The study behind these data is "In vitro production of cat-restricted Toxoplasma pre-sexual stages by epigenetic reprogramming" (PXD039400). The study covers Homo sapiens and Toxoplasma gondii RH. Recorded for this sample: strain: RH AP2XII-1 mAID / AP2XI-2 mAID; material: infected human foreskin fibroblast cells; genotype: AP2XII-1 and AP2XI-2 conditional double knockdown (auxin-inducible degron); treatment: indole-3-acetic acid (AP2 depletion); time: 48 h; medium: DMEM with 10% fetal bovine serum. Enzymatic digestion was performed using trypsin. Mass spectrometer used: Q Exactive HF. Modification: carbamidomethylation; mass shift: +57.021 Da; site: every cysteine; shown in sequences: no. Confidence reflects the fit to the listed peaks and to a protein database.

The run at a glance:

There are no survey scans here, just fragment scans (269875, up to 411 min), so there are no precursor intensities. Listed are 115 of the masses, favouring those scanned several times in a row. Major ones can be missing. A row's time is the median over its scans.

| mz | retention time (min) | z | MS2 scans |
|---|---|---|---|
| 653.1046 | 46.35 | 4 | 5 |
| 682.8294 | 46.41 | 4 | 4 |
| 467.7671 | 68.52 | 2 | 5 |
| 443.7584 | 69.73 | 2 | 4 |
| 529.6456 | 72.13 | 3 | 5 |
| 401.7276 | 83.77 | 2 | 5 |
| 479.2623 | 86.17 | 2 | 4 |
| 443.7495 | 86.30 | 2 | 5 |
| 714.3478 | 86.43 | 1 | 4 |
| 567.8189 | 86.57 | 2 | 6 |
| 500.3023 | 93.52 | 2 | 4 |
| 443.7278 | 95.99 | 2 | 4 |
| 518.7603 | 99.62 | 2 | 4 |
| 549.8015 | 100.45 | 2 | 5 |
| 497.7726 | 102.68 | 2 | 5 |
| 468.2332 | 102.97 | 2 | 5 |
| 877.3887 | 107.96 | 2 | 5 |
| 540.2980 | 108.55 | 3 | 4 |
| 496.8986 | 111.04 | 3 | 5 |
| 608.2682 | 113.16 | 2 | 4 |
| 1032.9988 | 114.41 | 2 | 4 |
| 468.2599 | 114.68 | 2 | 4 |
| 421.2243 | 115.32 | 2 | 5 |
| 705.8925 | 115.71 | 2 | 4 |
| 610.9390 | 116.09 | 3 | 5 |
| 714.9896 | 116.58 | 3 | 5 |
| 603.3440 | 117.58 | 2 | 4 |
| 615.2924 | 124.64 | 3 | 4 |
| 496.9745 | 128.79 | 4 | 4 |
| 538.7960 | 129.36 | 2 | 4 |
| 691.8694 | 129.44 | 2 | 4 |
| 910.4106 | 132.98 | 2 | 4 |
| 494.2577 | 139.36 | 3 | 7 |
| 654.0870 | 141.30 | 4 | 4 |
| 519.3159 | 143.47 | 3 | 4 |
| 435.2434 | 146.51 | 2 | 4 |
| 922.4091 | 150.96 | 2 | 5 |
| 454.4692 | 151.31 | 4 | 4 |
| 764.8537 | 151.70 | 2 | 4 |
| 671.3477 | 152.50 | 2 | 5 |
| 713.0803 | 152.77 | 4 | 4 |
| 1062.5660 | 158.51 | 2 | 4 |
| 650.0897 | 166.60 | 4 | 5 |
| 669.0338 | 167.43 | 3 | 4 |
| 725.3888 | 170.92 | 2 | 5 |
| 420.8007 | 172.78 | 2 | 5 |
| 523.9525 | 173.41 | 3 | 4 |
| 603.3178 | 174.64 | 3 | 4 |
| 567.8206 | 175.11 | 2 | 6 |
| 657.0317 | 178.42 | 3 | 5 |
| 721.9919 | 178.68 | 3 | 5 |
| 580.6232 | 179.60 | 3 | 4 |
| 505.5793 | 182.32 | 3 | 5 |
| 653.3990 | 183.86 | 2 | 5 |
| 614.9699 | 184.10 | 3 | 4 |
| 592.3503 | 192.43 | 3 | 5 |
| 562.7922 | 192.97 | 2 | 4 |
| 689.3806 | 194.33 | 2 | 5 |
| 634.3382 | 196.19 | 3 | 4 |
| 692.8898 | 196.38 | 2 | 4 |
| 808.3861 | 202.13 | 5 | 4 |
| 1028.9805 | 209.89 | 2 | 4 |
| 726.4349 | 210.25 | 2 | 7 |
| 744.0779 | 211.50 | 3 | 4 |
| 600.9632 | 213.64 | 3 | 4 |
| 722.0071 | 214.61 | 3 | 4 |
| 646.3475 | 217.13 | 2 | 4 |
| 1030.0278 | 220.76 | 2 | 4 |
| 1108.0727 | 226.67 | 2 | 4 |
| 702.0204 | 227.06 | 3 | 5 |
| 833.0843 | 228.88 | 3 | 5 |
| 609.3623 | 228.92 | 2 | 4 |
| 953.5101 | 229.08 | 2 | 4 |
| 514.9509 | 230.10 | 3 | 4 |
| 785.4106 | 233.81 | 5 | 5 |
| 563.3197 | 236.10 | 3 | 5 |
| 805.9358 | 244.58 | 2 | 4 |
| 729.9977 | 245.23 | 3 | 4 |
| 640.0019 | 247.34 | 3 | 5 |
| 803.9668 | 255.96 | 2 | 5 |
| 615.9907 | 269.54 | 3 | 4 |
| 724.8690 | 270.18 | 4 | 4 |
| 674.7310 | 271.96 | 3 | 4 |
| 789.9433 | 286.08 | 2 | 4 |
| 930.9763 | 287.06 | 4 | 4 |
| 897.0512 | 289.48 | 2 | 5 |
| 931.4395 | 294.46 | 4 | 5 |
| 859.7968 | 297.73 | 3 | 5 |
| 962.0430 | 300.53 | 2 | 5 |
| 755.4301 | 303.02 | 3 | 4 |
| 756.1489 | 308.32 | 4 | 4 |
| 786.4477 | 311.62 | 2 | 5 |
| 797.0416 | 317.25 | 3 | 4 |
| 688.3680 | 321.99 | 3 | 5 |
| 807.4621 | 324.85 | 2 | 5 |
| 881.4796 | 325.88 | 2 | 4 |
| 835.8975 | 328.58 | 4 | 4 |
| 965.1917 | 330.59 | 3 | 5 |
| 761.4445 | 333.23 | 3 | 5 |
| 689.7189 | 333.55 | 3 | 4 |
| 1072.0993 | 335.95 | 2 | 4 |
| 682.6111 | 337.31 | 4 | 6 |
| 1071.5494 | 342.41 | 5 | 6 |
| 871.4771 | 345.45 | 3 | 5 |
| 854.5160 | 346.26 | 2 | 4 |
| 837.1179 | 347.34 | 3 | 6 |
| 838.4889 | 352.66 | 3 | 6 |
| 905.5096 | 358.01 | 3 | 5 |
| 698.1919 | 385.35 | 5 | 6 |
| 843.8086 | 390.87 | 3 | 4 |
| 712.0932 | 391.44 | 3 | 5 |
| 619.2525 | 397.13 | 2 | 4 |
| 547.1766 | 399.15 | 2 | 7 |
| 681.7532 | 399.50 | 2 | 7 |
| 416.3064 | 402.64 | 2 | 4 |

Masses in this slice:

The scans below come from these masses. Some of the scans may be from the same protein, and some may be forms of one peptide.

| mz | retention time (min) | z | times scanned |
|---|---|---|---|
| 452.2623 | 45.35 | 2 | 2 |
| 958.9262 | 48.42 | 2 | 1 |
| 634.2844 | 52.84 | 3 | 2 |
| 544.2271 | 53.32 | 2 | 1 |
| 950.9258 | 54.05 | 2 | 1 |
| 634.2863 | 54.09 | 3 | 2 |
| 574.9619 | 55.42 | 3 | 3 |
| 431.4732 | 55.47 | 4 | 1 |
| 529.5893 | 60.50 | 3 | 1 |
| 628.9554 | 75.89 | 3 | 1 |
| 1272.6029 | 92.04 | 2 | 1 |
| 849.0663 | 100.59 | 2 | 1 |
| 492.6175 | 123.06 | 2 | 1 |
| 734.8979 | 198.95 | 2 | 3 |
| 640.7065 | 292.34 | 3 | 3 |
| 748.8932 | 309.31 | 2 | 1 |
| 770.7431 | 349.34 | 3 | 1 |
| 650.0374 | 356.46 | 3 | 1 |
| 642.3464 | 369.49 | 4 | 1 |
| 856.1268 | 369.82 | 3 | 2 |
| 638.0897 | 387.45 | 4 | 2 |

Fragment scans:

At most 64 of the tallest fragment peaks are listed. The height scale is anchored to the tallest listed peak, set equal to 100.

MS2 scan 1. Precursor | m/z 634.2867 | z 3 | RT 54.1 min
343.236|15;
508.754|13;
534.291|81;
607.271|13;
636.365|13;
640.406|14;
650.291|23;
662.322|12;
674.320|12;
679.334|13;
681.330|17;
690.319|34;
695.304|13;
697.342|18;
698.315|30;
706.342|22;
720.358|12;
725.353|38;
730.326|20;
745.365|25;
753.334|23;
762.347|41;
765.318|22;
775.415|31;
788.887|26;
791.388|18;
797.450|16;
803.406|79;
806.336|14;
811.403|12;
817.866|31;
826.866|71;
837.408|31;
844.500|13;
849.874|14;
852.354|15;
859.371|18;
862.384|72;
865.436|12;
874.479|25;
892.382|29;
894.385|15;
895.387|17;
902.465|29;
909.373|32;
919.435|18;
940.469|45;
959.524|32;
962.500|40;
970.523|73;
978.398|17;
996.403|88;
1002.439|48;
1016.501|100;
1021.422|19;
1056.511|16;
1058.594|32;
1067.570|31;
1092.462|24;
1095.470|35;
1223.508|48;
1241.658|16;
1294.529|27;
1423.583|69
Fragment ions: 730.33 -> y12++, 894.39 -> y15++, 698.32 -> y12-CH4SO++, 849.87 -> y14-H2O++, 862.38 -> y15-CH4SO++
Proposed sequence: LAEQAERYDEM[+15.9949]AEAMK (low, 45%); or LAEQAERYDEMAEAM[+15.9949]K (very low, 15%)
Protein: 14-3-3 protein (BN1205_049880, B9Q0N7, Toxoplasma gondii), if the peptide is right

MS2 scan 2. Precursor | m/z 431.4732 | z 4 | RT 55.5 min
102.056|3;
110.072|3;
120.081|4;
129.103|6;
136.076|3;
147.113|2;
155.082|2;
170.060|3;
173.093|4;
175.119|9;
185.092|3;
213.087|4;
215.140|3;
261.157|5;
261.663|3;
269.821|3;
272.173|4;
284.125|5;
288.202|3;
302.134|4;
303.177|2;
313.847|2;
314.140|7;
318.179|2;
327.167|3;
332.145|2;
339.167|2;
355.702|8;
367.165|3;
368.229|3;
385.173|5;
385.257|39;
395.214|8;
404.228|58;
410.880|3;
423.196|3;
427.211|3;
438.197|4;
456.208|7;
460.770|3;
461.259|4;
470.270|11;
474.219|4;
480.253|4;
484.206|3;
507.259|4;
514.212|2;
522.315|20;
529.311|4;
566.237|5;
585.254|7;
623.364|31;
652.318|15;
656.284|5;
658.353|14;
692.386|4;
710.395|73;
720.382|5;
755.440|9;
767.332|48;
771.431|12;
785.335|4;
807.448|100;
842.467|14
Fragment ions: 175.12 -> y1, 288.20 -> y2, 385.26 -> y3, 522.32 -> y4, 261.66 -> y4++, 623.36 -> y5, 710.40 -> y6, 355.70 -> y6++, 807.45 -> y7, 404.23 -> y7++, 269.82 -> y7+++, 460.77 -> y8++, 173.09 -> b2, 302.13 -> b3, 474.22 -> b5, 368.23 -> y3-NH3, 303.18 -> y5-H2O++, 692.39 -> y6-H2O, 155.08 -> b2-H2O, 284.13 -> b3-H2O, 385.17 -> b4-H2O, 456.21 -> b5-H2O, 585.25 -> b6-H2O, 656.28 -> b7-H2O, 785.34 -> b8-H2O, 427.21 -> parent-NH3++++, 185.09 -> internal PS, 332.15 -> internal TET, 102.06 -> Imm-E, 110.07 -> Imm-H
Proposed sequence: ATETAEAELPSTHPIR (very high, 99%)
Protein: 14-3-3 protein (BN1205_049880, B9Q0N7, Toxoplasma gondii)

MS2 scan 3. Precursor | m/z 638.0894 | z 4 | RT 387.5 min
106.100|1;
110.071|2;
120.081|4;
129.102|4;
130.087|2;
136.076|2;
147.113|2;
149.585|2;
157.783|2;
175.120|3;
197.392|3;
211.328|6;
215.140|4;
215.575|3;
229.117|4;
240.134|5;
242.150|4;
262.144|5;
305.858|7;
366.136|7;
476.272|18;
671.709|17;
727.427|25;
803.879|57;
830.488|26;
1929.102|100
Fragment ions: 147.11 -> y1, 262.14 -> y2, 476.27 -> y4, 830.49 -> y7, 240.13 -> b2, 803.88 -> b13++, 129.10 -> y1-H2O, 130.09 -> y1-NH3, 110.07 -> Imm-H
Proposed sequence: [-17.0265]-QKVEEELNKICHDILQLLTDK (high, 90%)
Protein: 14-3-3 protein (BN1205_049880, B9Q0N7, Toxoplasma gondii)

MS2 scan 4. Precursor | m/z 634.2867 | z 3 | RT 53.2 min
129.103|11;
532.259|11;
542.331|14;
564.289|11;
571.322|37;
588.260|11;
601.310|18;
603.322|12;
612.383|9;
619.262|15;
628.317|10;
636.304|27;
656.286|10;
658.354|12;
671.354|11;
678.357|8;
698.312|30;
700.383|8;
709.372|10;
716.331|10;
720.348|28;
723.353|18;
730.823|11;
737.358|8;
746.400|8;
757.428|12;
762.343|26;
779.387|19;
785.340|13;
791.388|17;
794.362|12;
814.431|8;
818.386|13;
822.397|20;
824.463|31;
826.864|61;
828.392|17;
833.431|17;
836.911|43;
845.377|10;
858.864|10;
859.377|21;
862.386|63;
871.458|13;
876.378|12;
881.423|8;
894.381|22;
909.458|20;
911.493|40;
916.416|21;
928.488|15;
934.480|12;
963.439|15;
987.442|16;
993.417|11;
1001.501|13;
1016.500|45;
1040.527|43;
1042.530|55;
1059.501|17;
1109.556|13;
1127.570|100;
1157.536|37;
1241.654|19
Fragment ions: 858.86 -> y14++, 894.38 -> y15++, 129.10 -> y1-H2O, 876.38 -> y8-CH4SO, 785.34 -> y13-H2O++, 826.86 -> y14-CH4SO++, 862.39 -> y15-CH4SO++
Proposed sequence: LAEQAERYDEM[+15.9949]AEAMK (very low, 35%); or LAEQAERYDEMAEAM[+15.9949]K (very low, 25%)
Protein: 14-3-3 protein (BN1205_049880, B9Q0N7, Toxoplasma gondii), if the peptide is right

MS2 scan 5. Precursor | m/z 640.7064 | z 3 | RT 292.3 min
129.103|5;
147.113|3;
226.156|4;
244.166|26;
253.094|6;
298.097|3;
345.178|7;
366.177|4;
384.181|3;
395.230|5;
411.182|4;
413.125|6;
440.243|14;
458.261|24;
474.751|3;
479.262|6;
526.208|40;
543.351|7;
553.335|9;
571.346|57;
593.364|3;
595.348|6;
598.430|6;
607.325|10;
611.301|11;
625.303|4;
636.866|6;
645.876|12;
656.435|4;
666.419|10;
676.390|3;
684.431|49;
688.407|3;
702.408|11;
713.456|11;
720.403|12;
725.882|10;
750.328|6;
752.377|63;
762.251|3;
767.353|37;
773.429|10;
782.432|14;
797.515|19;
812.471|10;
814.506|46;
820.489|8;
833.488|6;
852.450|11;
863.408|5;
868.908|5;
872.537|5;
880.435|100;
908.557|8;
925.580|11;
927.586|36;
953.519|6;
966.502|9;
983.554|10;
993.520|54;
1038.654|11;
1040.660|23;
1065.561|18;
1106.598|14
Fragment ions: 147.11 -> y1, 244.17 -> y2, 598.43 -> y5, 713.46 -> y6, 814.51 -> y7, 927.59 -> y8, 411.18 -> b3, 526.21 -> b4, 752.38 -> b6, 880.44 -> b7, 993.52 -> b8, 1106.60 -> b9, 782.43 -> b13++, 129.10 -> y1-H2O, 226.16 -> y2-H2O, 863.41 -> b7-NH3, 773.43 -> b13-H2O++, 253.09 -> internal HD, 298.10 -> internal CH, 345.18 -> internal TDK, 366.18 -> internal HDI, 413.13 -> internal CHD, 458.26 -> internal LTDK, 479.26 -> internal HDIL
Proposed sequence: ICHDILQLLTDKLIPK (very high, 99%)
Protein: 14-3-3 protein (BN1205_049880, B9Q0N7, Toxoplasma gondii)

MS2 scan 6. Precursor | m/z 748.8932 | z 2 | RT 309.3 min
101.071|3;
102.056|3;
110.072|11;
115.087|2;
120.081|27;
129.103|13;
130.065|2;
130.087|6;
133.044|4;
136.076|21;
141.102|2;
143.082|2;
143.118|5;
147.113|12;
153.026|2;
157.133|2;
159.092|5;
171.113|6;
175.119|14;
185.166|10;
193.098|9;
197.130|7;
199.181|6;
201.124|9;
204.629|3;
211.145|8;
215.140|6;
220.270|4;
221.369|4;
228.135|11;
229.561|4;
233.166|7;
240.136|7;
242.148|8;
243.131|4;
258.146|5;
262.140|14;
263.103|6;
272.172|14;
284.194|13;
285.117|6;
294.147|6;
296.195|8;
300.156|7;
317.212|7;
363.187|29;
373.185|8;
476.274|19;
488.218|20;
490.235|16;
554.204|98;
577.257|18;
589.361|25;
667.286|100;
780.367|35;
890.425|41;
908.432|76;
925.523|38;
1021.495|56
Relative to scan 3, the neutral mass is about 1052.56 Da lighter. Recurring here: that scan's y1, y2 and y4.
Fragment ions: 147.11 -> y1, 262.14 -> y2, 363.19 -> y3, 476.27 -> y4, 589.36 -> y5, 554.20 -> b4, 667.29 -> b5, 780.37 -> b6, 908.43 -> b7, 129.10 -> y1-H2O, 130.09 -> y1-NH3, 890.43 -> b7-H2O, 197.13 -> internal LT-H2O, 215.14 -> internal LT, 242.15 -> internal LQ, 101.07 -> Imm-Q, 110.07 -> Imm-H, 133.04 -> Imm-C(cam)
Proposed sequence: [+27.9949]-ICHDILQLLTDK (high, 85%)
Protein: 14-3-3 protein (BN1205_049880, B9Q0N7, Toxoplasma gondii)

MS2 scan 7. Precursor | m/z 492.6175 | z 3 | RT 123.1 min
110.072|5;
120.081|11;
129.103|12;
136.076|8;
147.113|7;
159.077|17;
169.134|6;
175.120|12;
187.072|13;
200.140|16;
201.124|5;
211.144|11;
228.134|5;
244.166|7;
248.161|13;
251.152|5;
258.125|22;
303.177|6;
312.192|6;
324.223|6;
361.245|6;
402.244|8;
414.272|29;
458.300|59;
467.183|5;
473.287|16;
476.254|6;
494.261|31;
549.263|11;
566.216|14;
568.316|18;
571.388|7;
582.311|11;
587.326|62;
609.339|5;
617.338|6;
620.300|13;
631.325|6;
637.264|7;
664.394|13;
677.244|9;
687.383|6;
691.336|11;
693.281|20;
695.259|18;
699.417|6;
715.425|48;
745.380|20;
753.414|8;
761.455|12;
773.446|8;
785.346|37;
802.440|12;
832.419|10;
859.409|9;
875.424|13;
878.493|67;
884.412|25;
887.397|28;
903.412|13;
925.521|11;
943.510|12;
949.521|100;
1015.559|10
Fragment ions: 175.12 -> y1, 303.18 -> y3, 402.24 -> y4, 473.29 -> y5, 587.33 -> y6, 715.43 -> y7, 878.49 -> y8, 949.52 -> y9, 568.32 -> y11++, 228.13 -> b2, 200.14 -> a2, 136.08 -> Imm-Y
Proposed sequence: NLLSVAYKNAVGAR (very high, 99%)
Protein: 14-3-3 protein (BN1205_049880, B9Q0N7, Toxoplasma gondii)

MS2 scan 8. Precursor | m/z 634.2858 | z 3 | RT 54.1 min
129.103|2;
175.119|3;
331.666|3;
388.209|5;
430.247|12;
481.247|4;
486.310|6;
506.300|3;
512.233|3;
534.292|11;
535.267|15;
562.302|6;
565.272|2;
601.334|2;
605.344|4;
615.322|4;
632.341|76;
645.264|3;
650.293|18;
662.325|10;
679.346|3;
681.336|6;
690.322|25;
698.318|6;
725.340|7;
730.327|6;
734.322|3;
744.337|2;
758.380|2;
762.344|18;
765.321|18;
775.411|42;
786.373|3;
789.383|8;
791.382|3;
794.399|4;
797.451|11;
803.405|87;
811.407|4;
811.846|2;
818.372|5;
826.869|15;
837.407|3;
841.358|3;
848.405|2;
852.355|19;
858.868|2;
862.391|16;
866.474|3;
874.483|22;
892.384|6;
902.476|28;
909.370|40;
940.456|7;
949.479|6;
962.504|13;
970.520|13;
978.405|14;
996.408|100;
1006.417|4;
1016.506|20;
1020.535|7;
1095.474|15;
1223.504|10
Fragment ions: 565.27 -> y5, 730.33 -> y12++, 858.87 -> y14++, 481.25 -> b8++, 129.10 -> y1-H2O, 698.32 -> y12-CH4SO++, 826.87 -> y14-CH4SO++
Proposed sequence: LAEQAERYDEMAEAM[+15.9949]K (moderate, 70%); or LAEQAERYDEM[+15.9949]AEAMK (very low, 20%)
Protein: 14-3-3 protein (BN1205_049880, B9Q0N7, Toxoplasma gondii)

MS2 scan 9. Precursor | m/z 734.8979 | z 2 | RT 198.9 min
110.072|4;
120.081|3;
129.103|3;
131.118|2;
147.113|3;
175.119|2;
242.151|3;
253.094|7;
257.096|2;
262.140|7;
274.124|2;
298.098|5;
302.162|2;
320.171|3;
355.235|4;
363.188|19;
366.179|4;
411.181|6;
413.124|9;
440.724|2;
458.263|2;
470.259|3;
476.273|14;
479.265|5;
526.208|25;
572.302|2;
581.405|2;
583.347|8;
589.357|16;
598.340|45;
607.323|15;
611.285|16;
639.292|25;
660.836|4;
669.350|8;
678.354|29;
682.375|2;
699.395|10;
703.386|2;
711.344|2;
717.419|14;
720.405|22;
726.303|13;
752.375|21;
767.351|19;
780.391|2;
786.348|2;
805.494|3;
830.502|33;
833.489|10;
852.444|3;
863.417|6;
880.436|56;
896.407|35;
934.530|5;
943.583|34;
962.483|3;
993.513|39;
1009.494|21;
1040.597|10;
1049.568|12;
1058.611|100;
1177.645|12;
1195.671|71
Against scan 6, the neutral mass is about 27.99 Da lighter. Shared peaks include that scan's y1, y2, y3, y4 and y5. Shifted by that mass: scan 6's b4 to 526.21, b5 to 639.29, b6 to 752.38, b7 to 880.44.
Fragment ions: 147.11 -> y1, 262.14 -> y2, 363.19 -> y3, 476.27 -> y4, 589.36 -> y5, 717.42 -> y6, 830.50 -> y7, 943.58 -> y8, 1058.61 -> y9, 1195.67 -> y10, 598.34 -> y10++, 678.35 -> y11++, 274.12 -> b2, 411.18 -> b3, 526.21 -> b4, 639.29 -> b5, 752.38 -> b6, 880.44 -> b7, 440.72 -> b7++, 993.51 -> b8, 129.10 -> y1-H2O, 458.26 -> y4-H2O, 1040.60 -> y9-H2O, 669.35 -> y11-H2O++, 863.42 -> b7-NH3, 852.44 -> a7, 242.15 -> internal LQ, 253.09 -> internal HD, 298.10 -> internal CH, 355.24 -> internal ILQ, 366.18 -> internal HDI, 413.12 -> internal CHD, 470.26 -> internal DILQ, 479.27 -> internal HDIL, 110.07 -> Imm-H
Proposed sequence: ICHDILQLLTDK (very high, 99%)
Protein: 14-3-3 protein (BN1205_049880, B9Q0N7, Toxoplasma gondii)

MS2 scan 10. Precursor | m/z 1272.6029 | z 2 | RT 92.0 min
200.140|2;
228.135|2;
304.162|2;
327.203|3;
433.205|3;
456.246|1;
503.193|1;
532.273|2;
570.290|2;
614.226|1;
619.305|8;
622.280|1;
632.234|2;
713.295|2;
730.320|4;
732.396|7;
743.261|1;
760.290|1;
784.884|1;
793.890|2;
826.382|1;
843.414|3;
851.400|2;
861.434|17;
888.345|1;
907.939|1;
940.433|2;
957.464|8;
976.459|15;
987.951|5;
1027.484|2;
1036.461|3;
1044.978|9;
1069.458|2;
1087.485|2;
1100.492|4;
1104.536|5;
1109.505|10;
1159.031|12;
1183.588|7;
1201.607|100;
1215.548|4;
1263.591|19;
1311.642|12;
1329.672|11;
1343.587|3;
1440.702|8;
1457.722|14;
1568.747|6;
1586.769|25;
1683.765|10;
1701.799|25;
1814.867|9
Fragment ions: 304.16 -> y2, 433.21 -> y3, 532.27 -> y4, 619.31 -> y5, 732.40 -> y6, 861.43 -> y7, 976.46 -> y8, 1201.61 -> y10, 1329.67 -> y11, 1457.72 -> y12, 1586.77 -> y13, 793.89 -> y13++, 1701.80 -> y14, 851.40 -> y14++, 1814.87 -> y15, 907.94 -> y15++, 987.95 -> y16++, 1044.98 -> y17++, 1109.51 -> y18++, 1159.03 -> y19++, 228.14 -> b2, 327.20 -> b3, 456.25 -> b4, 570.29 -> b5, 730.32 -> b6, 843.41 -> b7, 1087.49 -> b9, 1215.55 -> b10, 1343.59 -> b11, 1568.75 -> b13, 784.88 -> b13++, 1683.77 -> b14, 1183.59 -> y10-H2O, 1311.64 -> y11-H2O, 1440.70 -> y12-NH3, 1036.46 -> y17-NH3++, 1100.49 -> y18-H2O++, 713.30 -> b6-NH3, 826.38 -> b7-NH3, 940.43 -> b8-H2O, 1069.46 -> b9-H2O, 200.14 -> a2, 1263.59 -> parent-H2O++, 503.19 -> internal VENC
Proposed sequence: NLVENCLDEQQPKDELSVEER (very high, 99%)
Protein: 14-3-3 protein (BN1205_049880, B9Q0N7, Toxoplasma gondii)

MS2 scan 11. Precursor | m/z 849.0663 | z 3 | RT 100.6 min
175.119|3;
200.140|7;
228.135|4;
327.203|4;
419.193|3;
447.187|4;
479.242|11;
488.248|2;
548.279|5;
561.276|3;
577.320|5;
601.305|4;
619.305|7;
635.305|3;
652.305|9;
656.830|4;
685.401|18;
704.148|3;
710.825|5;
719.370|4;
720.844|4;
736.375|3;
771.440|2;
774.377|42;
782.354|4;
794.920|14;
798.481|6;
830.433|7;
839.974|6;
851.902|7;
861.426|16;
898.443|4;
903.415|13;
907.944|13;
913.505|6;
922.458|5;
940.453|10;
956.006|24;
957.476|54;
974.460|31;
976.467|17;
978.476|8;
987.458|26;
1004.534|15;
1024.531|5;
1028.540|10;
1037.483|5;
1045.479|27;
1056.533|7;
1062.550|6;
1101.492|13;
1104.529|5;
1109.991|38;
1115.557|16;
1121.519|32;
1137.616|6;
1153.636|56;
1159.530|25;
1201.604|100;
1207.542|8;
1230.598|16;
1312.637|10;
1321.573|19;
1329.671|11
Against scan 10, this peptide measures about 0.99 Da heavier. Recurring here: scan 10's b2, b3, y5, y7, y8, y10, y11 and y15++. Moved by the same mass, divided by the ion's charge: scan 10's y17++ to 1045.48, y18++ to 1109.99, y19++ to 1159.53.
Fragment ions: 175.12 -> y1, 619.31 -> y5, 861.43 -> y7, 976.47 -> y8, 1201.60 -> y10, 601.31 -> y10++, 1329.67 -> y11, 907.94 -> y15++, 1045.48 -> y17++, 1109.99 -> y18++, 1159.53 -> y19++, 228.14 -> b2, 327.20 -> b3, 1121.52 -> b19++, 1312.64 -> y11-NH3, 656.83 -> y11-NH3++, 720.84 -> y12-NH3++, 1101.49 -> y18-NH3++, 1207.54 -> y20-NH3++, 200.14 -> a2
Proposed sequence: NLVEN[+0.9840]CLDEQQPKDELSVEER (high, 95%)
Protein: 14-3-3 protein (BN1205_049880, B9Q0N7, Toxoplasma gondii)

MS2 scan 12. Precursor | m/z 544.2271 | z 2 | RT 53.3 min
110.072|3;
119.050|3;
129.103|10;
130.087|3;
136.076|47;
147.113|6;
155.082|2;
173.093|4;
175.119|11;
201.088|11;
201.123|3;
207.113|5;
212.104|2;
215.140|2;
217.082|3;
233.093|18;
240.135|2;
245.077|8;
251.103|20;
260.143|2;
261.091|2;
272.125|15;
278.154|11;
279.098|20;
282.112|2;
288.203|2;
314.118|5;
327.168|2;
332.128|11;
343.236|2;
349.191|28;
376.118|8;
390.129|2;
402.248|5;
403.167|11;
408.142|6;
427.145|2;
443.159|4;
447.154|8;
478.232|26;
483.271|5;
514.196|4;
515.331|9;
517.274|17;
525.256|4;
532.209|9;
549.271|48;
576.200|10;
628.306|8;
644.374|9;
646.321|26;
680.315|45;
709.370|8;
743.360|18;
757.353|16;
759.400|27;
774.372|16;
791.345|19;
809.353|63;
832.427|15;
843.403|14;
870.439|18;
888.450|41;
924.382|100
Fragment ions: 147.11 -> y1, 278.15 -> y2, 349.19 -> y3, 478.23 -> y4, 549.27 -> y5, 680.32 -> y6, 809.35 -> y7, 924.38 -> y8, 279.10 -> b2, 408.14 -> b3, 129.10 -> y1-H2O, 130.09 -> y1-NH3, 260.14 -> y2-H2O, 791.35 -> y7-H2O, 261.09 -> b2-H2O, 390.13 -> b3-H2O, 251.10 -> a2, 173.09 -> internal AE-CO, 201.09 -> internal AE, 217.08 -> internal DE-CO, 245.08 -> internal DE, 272.13 -> internal AEA, 314.12 -> internal EMA-H2O, 332.13 -> internal EMA, 376.12 -> internal DEM, 403.17 -> internal MAEA, 447.15 -> internal DEMA, 136.08 -> Imm-Y
Proposed sequence: YDEMAEAMK (very high, 99%)
Protein: 14-3-3 protein (BN1205_049880, B9Q0N7, Toxoplasma gondii)
Further peaks fit a co-eluting peptide: LQEKEDLQELNDR (3+, m/z 543.94): 175.12 -> y1, 517.27 -> y4, 646.32 -> y5, 743.36 -> b6, 774.37 -> y6

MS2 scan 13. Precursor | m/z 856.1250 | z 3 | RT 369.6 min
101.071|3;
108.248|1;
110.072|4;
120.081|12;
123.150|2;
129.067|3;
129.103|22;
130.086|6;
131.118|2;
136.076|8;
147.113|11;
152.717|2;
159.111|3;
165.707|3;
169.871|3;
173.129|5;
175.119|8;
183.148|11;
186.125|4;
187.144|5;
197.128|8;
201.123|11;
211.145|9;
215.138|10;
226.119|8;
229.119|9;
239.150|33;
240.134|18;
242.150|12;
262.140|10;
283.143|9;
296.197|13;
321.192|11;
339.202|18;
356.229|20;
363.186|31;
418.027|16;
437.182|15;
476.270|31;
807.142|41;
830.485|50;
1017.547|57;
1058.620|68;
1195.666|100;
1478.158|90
Against scan 3, this peptide measures about 17.02 Da heavier. Shared peaks include scan 3's y1, y2 and y4.
Fragment ions: 147.11 -> y1, 262.14 -> y2, 363.19 -> y3, 476.27 -> y4, 1058.62 -> y9, 1195.67 -> y10, 356.23 -> b3, 129.10 -> y1-H2O, 130.09 -> y1-NH3, 239.15 -> b2-H2O, 240.13 -> b2-NH3, 339.20 -> b3-NH3, 101.07 -> a1, 187.14 -> internal LT-CO, 197.13 -> internal LT-H2O, 201.12 -> internal VE-CO, 215.14 -> internal LT, 229.12 -> internal VE, 242.15 -> internal LQ, 110.07 -> Imm-H
Proposed sequence: QKVEEELNKICHDILQLLTDK (high, 90%)
Protein: 14-3-3 protein (BN1205_049880, B9Q0N7, Toxoplasma gondii)

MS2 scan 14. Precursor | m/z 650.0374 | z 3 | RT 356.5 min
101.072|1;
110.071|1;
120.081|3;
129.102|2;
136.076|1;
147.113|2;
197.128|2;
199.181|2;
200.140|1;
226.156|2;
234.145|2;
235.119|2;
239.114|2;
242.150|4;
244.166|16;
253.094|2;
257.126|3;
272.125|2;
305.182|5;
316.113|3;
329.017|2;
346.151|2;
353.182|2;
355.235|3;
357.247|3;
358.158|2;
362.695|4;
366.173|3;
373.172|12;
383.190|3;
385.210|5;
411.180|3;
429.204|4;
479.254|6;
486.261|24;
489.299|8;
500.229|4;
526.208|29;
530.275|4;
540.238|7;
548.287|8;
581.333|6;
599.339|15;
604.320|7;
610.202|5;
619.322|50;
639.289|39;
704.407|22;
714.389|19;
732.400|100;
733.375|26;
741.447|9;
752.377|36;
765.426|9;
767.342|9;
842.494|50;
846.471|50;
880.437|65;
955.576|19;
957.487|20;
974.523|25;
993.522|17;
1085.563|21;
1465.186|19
Compared with scan 5, the neutral mass is about 27.99 Da heavier. Recurring here: that scan's b3, b4, b6, b7, b8, y1 and y2. Shifted by that mass: that scan's y6 to 741.45, y7 to 842.49, y8 to 955.58.
Fragment ions: 147.11 -> y1, 244.17 -> y2, 357.25 -> y3, 741.45 -> y6, 842.49 -> y7, 955.58 -> y8, 411.18 -> b3, 526.21 -> b4, 639.29 -> b5, 752.38 -> b6, 880.44 -> b7, 993.52 -> b8, 604.32 -> b10++, 129.10 -> y1-H2O, 226.16 -> y2-H2O, 383.19 -> a3, 355.24 -> internal ILQ, 373.17 -> internal TDK[+27.9949], 385.21 -> internal DK[+27.9949]L, 101.07 -> Imm-Q, 110.07 -> Imm-H
Proposed sequence: ICHDILQLLTDK[+27.9949]LIPK (high, 90%)
Protein: 14-3-3 protein (BN1205_049880, B9Q0N7, Toxoplasma gondii)

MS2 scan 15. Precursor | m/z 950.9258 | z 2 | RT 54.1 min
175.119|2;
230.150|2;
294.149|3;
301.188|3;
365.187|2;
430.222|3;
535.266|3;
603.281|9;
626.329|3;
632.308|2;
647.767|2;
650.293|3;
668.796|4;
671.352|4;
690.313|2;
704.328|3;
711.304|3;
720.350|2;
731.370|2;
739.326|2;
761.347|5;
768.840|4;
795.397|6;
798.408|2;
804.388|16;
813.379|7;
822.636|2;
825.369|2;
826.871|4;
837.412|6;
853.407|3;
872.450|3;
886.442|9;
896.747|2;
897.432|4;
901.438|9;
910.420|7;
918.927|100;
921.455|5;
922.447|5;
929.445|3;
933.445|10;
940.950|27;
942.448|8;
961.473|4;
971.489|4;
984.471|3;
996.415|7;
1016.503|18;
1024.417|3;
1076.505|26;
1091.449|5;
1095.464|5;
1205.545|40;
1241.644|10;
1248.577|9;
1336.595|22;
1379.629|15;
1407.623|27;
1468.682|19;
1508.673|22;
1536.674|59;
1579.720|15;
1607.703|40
Fragment ions: 294.15 -> y2, 365.19 -> y3, 798.41 -> b7, 961.47 -> b8, 1076.51 -> b9, 1205.55 -> b10, 603.28 -> b10++, 1336.60 -> b11, 668.80 -> b11++, 1407.62 -> b12, 704.33 -> b12++, 1536.67 -> b13, 768.84 -> b13++, 1607.70 -> b14, 230.15 -> y2-CH4SO, 301.19 -> y3-CH4SO, 632.31 -> y6-CH4SO, 1379.63 -> a12, 1508.67 -> a13, 1579.72 -> a14, 918.93 -> parent-CH4SO++
Proposed sequence: LAEQAERYDEMAEAM[+15.9949]K (very high, 98%)
Protein: 14-3-3 protein (BN1205_049880, B9Q0N7, Toxoplasma gondii)
Further peaks fit a co-eluting peptide: SGERPYLVSGSDDCTVR (2+, m/z 949.44): 175.12 -> y1, 535.27 -> y4, 650.29 -> y5, 996.42 -> y9, 1468.68 -> y13

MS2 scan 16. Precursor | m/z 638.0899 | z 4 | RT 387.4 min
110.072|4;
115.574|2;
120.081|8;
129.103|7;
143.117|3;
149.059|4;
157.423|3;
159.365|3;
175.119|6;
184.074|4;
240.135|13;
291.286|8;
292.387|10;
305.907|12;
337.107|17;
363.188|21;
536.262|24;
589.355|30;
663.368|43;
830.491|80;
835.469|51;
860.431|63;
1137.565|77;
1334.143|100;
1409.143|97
Relative to scan 9, this peptide measures about 1080.55 Da heavier. The peaks in common include scan 9's y3, y5 and y7.
Fragment ions: 363.19 -> y3, 589.36 -> y5, 830.49 -> y7, 240.14 -> b2, 536.26 -> b13+++, 860.43 -> b14++, 129.10 -> y1-H2O, 110.07 -> Imm-H
Proposed sequence: [-17.0265]-QKVEEELNKICHDILQLLTDK (high, 90%)
Protein: 14-3-3 protein (BN1205_049880, B9Q0N7, Toxoplasma gondii)

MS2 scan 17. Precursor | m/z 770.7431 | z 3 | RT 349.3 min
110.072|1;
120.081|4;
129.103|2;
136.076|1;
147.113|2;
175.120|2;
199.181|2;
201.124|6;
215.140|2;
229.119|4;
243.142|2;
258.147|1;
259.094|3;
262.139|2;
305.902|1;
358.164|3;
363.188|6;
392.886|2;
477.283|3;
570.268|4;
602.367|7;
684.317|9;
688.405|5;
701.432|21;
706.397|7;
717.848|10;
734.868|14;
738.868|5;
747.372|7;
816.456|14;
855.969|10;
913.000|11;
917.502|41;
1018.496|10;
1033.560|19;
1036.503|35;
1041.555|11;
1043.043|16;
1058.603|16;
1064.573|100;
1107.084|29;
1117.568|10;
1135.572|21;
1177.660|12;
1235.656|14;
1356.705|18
Relative to scan 13, this peptide measures about 256.15 Da lighter. Recurring here: that scan's y1, y2, y3 and y9.
Fragment ions: 147.11 -> y1, 262.14 -> y2, 363.19 -> y3, 1058.60 -> y9, 855.97 -> y14++, 1041.56 -> y17++, 229.12 -> b2, 358.16 -> b3, 684.32 -> b11++, 129.10 -> y1-H2O, 1177.66 -> y10-H2O, 201.12 -> a2, 110.07 -> Imm-H
Proposed sequence: VEEELNKICHDILQLLTDK (high, 90%)
Protein: 14-3-3 protein (BN1205_049880, B9Q0N7, Toxoplasma gondii)
Further peaks fit a co-eluting peptide: ENILHVSENVIFTDVNSILR (3+, m/z 771.42): 175.12 -> y1, 602.37 -> y5, 701.43 -> y6, 816.46 -> y7, 917.50 -> y8, 1036.50 -> b9, 1064.57 -> y9, 1135.57 -> b10

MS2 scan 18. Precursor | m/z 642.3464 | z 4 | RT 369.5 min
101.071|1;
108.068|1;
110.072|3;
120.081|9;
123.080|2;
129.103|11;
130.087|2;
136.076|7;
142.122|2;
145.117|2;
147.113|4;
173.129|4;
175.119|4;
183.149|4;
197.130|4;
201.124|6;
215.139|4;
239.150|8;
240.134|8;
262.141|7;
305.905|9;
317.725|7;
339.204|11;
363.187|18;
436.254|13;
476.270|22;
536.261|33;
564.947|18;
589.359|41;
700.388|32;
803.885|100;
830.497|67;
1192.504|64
The same neutral mass as scan 13, at another charge and at about the same time. The peaks in common include that scan's y1, y2, y3 and y4.
Fragment ions: 147.11 -> y1, 262.14 -> y2, 363.19 -> y3, 476.27 -> y4, 589.36 -> y5, 830.50 -> y7, 129.10 -> y1-H2O, 130.09 -> y1-NH3, 700.39 -> y6-NH3, 239.15 -> b2-H2O, 240.13 -> b2-NH3, 120.08 -> b2-H2O++, 339.20 -> b3-NH3, 803.89 -> b13-NH3++, 101.07 -> a1, 197.13 -> internal LT-H2O, 215.14 -> internal LT, 110.07 -> Imm-H
Proposed sequence: QKVEEELNKICHDILQLLTDK (high, 90%)
Protein: 14-3-3 protein (BN1205_049880, B9Q0N7, Toxoplasma gondii)

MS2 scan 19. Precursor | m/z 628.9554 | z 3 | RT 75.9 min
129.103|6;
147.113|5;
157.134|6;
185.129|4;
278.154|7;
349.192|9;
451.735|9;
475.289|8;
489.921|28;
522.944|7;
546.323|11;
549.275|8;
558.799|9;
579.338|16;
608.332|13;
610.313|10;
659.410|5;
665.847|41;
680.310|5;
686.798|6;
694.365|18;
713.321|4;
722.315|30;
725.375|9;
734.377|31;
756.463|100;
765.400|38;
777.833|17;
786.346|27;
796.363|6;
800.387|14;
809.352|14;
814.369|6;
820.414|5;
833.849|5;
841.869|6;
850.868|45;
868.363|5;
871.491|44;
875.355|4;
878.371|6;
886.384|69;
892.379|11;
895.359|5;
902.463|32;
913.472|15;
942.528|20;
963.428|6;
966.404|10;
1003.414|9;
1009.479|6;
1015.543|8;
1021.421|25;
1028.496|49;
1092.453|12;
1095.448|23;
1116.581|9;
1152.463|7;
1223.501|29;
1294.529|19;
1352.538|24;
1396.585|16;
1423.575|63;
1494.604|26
Compared with scan 12, the neutral mass is about 797.40 Da heavier. Recurring here: scan 12's y1, y2, y3, y5, y6 and y7.
Fragment ions: 147.11 -> y1, 278.15 -> y2, 349.19 -> y3, 549.28 -> y5, 680.31 -> y6, 809.35 -> y7, 686.80 -> y11++, 722.32 -> y12++, 786.35 -> y13++, 850.87 -> y14++, 886.38 -> y15++, 185.13 -> b2, 129.10 -> y1-H2O, 777.83 -> y13-NH3++, 841.87 -> y14-H2O++, 157.13 -> a2
Proposed sequence: LAEQAERYDEMAEAMK (very high, 99%)
Protein: 14-3-3 protein (BN1205_049880, B9Q0N7, Toxoplasma gondii)
Further peaks fit a co-eluting peptide: GGDSADPLASLQK (2+, m/z 629.82): 475.29 -> y4, 546.32 -> y5, 659.41 -> y6, 756.46 -> y7, 871.49 -> y8, 942.53 -> y9

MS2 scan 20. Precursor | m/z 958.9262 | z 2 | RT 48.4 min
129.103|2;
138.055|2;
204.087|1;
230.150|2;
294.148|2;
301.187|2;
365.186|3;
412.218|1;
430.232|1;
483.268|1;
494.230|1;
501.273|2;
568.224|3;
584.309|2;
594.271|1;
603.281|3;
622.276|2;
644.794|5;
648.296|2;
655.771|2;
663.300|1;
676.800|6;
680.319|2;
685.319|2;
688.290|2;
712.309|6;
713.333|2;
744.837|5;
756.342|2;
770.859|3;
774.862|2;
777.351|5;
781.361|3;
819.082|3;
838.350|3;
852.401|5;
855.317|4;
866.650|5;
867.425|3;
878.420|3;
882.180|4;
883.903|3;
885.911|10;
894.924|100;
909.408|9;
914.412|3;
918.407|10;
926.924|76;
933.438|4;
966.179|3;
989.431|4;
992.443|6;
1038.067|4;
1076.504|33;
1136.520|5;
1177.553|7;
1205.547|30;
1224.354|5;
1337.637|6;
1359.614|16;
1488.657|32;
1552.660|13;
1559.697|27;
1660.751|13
Against scan 15, the neutral mass is about 16.00 Da heavier. Recurring here: that scan's b9, b10, b10++, y2 and y3. Shifted by that mass, divided by the ion's charge: scan 15's b11++ to 676.80, b13 to 1552.66.
Fragment ions: 294.15 -> y2, 365.19 -> y3, 494.23 -> y4, 712.31 -> y6, 1076.50 -> b9, 1205.55 -> b10, 603.28 -> b10++, 676.80 -> b11++, 1552.66 -> b13, 129.10 -> y1-H2O, 230.15 -> y2-CH4SO, 301.19 -> y3-CH4SO, 430.23 -> y4-CH4SO, 777.35 -> y7-CH4SO, 594.27 -> b10-H2O++, 1359.61 -> b12-CH4SO, 1488.66 -> b13-CH4SO, 1559.70 -> b14-CH4SO, 1177.55 -> a10, 926.92 -> parent-CH4SO++
Proposed sequence: LAEQAERYDEM[+15.9949]AEAM[+15.9949]K (high, 90%)
Protein: 14-3-3 protein (BN1205_049880, B9Q0N7, Toxoplasma gondii)

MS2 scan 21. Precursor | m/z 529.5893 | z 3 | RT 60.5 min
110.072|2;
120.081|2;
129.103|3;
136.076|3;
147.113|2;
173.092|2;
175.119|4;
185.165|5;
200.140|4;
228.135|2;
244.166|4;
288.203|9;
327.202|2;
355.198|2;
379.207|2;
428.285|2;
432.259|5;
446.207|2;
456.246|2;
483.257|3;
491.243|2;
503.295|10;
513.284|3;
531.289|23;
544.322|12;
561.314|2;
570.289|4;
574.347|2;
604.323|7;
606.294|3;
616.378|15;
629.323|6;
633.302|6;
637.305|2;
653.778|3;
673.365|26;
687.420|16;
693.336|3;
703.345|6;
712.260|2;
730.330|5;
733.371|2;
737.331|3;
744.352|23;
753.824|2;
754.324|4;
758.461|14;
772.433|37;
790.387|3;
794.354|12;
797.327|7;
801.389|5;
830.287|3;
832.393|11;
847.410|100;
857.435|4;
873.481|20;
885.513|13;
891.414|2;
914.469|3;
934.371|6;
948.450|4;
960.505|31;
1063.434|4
Relative to scan 10, the neutral mass is about 957.45 Da lighter. Shared peaks include scan 10's b2, b3, b4 and b5. Shifted by that mass: scan 10's y10 to 244.17 (y2 here), y13 to 629.32 (y5 here), y14 to 744.35 (y6 here), y15 to 857.44 (y7 here).
Fragment ions: 147.11 -> y1, 244.17 -> y2, 629.32 -> y5, 744.35 -> y6, 857.44 -> y7, 228.14 -> b2, 327.20 -> b3, 456.25 -> b4, 570.29 -> b5, 129.10 -> y1-H2O, 355.20 -> y3-NH3, 483.26 -> y4-NH3, 200.14 -> a2
Proposed sequence: NLVENCLDEQQPK (high, 90%)
Protein: 14-3-3 protein (BN1205_049880, B9Q0N7, Toxoplasma gondii)
Further peaks fit a co-eluting peptide: TAIVEGLAQR (2+, m/z 529.31): 173.09 -> b2, 175.12 -> y1, 544.32 -> y5, 673.37 -> y6, 772.43 -> y7, 885.51 -> y8

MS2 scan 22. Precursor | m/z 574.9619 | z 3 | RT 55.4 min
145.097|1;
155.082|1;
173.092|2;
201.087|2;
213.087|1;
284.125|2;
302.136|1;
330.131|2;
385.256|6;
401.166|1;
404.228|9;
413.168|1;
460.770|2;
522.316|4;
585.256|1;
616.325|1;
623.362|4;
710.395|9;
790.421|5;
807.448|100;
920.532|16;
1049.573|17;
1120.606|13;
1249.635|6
The same neutral mass as scan 2, in a different charge state and at about the same time. Shared peaks include scan 2's b3, y3, y4, y5, y6, y7, y7++ and y8++.
Fragment ions: 385.26 -> y3, 522.32 -> y4, 623.36 -> y5, 710.40 -> y6, 807.45 -> y7, 404.23 -> y7++, 920.53 -> y8, 460.77 -> y8++, 1049.57 -> y9, 1120.61 -> y10, 173.09 -> b2, 302.14 -> b3, 790.42 -> y7-NH3, 616.33 -> y11-H2O++, 155.08 -> b2-H2O, 284.13 -> b3-H2O, 585.26 -> b6-H2O, 145.10 -> a2, 201.09 -> internal AE, 330.13 -> internal EAE, 401.17 -> internal AEAE
Proposed sequence: ATETAEAELPSTHPIR (very high, 99%)
Protein: 14-3-3 protein (BN1205_049880, B9Q0N7, Toxoplasma gondii)

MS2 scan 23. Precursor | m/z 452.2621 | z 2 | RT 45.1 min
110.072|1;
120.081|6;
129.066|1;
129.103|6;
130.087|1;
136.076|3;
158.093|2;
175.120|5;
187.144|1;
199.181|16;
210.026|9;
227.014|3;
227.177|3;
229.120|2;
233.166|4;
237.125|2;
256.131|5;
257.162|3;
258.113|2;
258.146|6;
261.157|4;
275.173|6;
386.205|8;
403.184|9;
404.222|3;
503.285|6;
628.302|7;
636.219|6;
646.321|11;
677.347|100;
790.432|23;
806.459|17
Fragment ions: 275.17 -> y2, 503.29 -> y4, 677.35 -> y6, 790.43 -> y7, 227.18 -> b2, 129.10 -> y1-H2O, 130.09 -> y1-NH3, 257.16 -> y2-H2O, 258.15 -> y2-NH3, 386.21 -> y3-H2O, 199.18 -> a2, 229.12 -> internal VE, 403.18 -> internal SSVE
Proposed sequence: IISSVEQK (moderate, 80%)
Protein: 14-3-3 protein (BN1205_049880, B9Q0N7, Toxoplasma gondii), if the peptide is right

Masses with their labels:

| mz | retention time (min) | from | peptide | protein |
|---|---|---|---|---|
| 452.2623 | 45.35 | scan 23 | IISSVEQK (uncertain) | 14-3-3 protein (B9Q0N7), if the peptide is right |
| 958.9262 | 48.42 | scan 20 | LAEQAERYDEM[+15.9949]AEAM[+15.9949]K | 14-3-3 protein (B9Q0N7) |
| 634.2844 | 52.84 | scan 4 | LAEQAERYDEM[+15.9949]AEAMK (only a guess) | 14-3-3 protein (B9Q0N7), if the peptide is right |
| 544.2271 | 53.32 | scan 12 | YDEMAEAMK | 14-3-3 protein (B9Q0N7) |
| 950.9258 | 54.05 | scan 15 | LAEQAERYDEMAEAM[+15.9949]K | 14-3-3 protein (B9Q0N7) |
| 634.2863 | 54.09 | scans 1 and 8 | LAEQAERYDEMAEAM[+15.9949]K (site uncertain) | 14-3-3 protein (B9Q0N7) |
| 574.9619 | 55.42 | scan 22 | ATETAEAELPSTHPIR | 14-3-3 protein (B9Q0N7) |
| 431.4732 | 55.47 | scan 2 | ATETAEAELPSTHPIR | 14-3-3 protein (B9Q0N7) |
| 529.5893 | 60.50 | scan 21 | NLVENCLDEQQPK | 14-3-3 protein (B9Q0N7) |
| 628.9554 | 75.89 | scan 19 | LAEQAERYDEMAEAMK | 14-3-3 protein (B9Q0N7) |
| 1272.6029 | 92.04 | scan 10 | NLVENCLDEQQPKDELSVEER | 14-3-3 protein (B9Q0N7) |
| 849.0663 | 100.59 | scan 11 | NLVEN[+0.9840]CLDEQQPKDELSVEER | 14-3-3 protein (B9Q0N7) |
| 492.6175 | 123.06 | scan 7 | NLLSVAYKNAVGAR | 14-3-3 protein (B9Q0N7) |
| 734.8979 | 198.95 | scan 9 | ICHDILQLLTDK | 14-3-3 protein (B9Q0N7) |
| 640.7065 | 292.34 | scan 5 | ICHDILQLLTDKLIPK | 14-3-3 protein (B9Q0N7) |
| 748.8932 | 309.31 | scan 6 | [+27.9949]-ICHDILQLLTDK | 14-3-3 protein (B9Q0N7) |
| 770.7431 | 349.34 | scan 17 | VEEELNKICHDILQLLTDK | 14-3-3 protein (B9Q0N7) |
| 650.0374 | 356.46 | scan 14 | ICHDILQLLTDK[+27.9949]LIPK | 14-3-3 protein (B9Q0N7) |
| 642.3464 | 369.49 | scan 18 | QKVEEELNKICHDILQLLTDK | 14-3-3 protein (B9Q0N7) |
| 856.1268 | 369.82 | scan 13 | QKVEEELNKICHDILQLLTDK | 14-3-3 protein (B9Q0N7) |
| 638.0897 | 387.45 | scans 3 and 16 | [-17.0265]-QKVEEELNKICHDILQLLTDK | 14-3-3 protein (B9Q0N7) |

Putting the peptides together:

- Scans 2, 3, 5, 6, 7, 8, 9, 10, 11, 12, 13, 14, 15, 16, 17, 18, 19, 20, 21 and 22: 10 peptides of 14-3-3 protein (BN1205_049880, B9Q0N7, Toxoplasma gondii). These scans cover residues 75-125, 156-180 and 224-239 of its 323 residues. Scans 1, 4 and 23 may belong here too.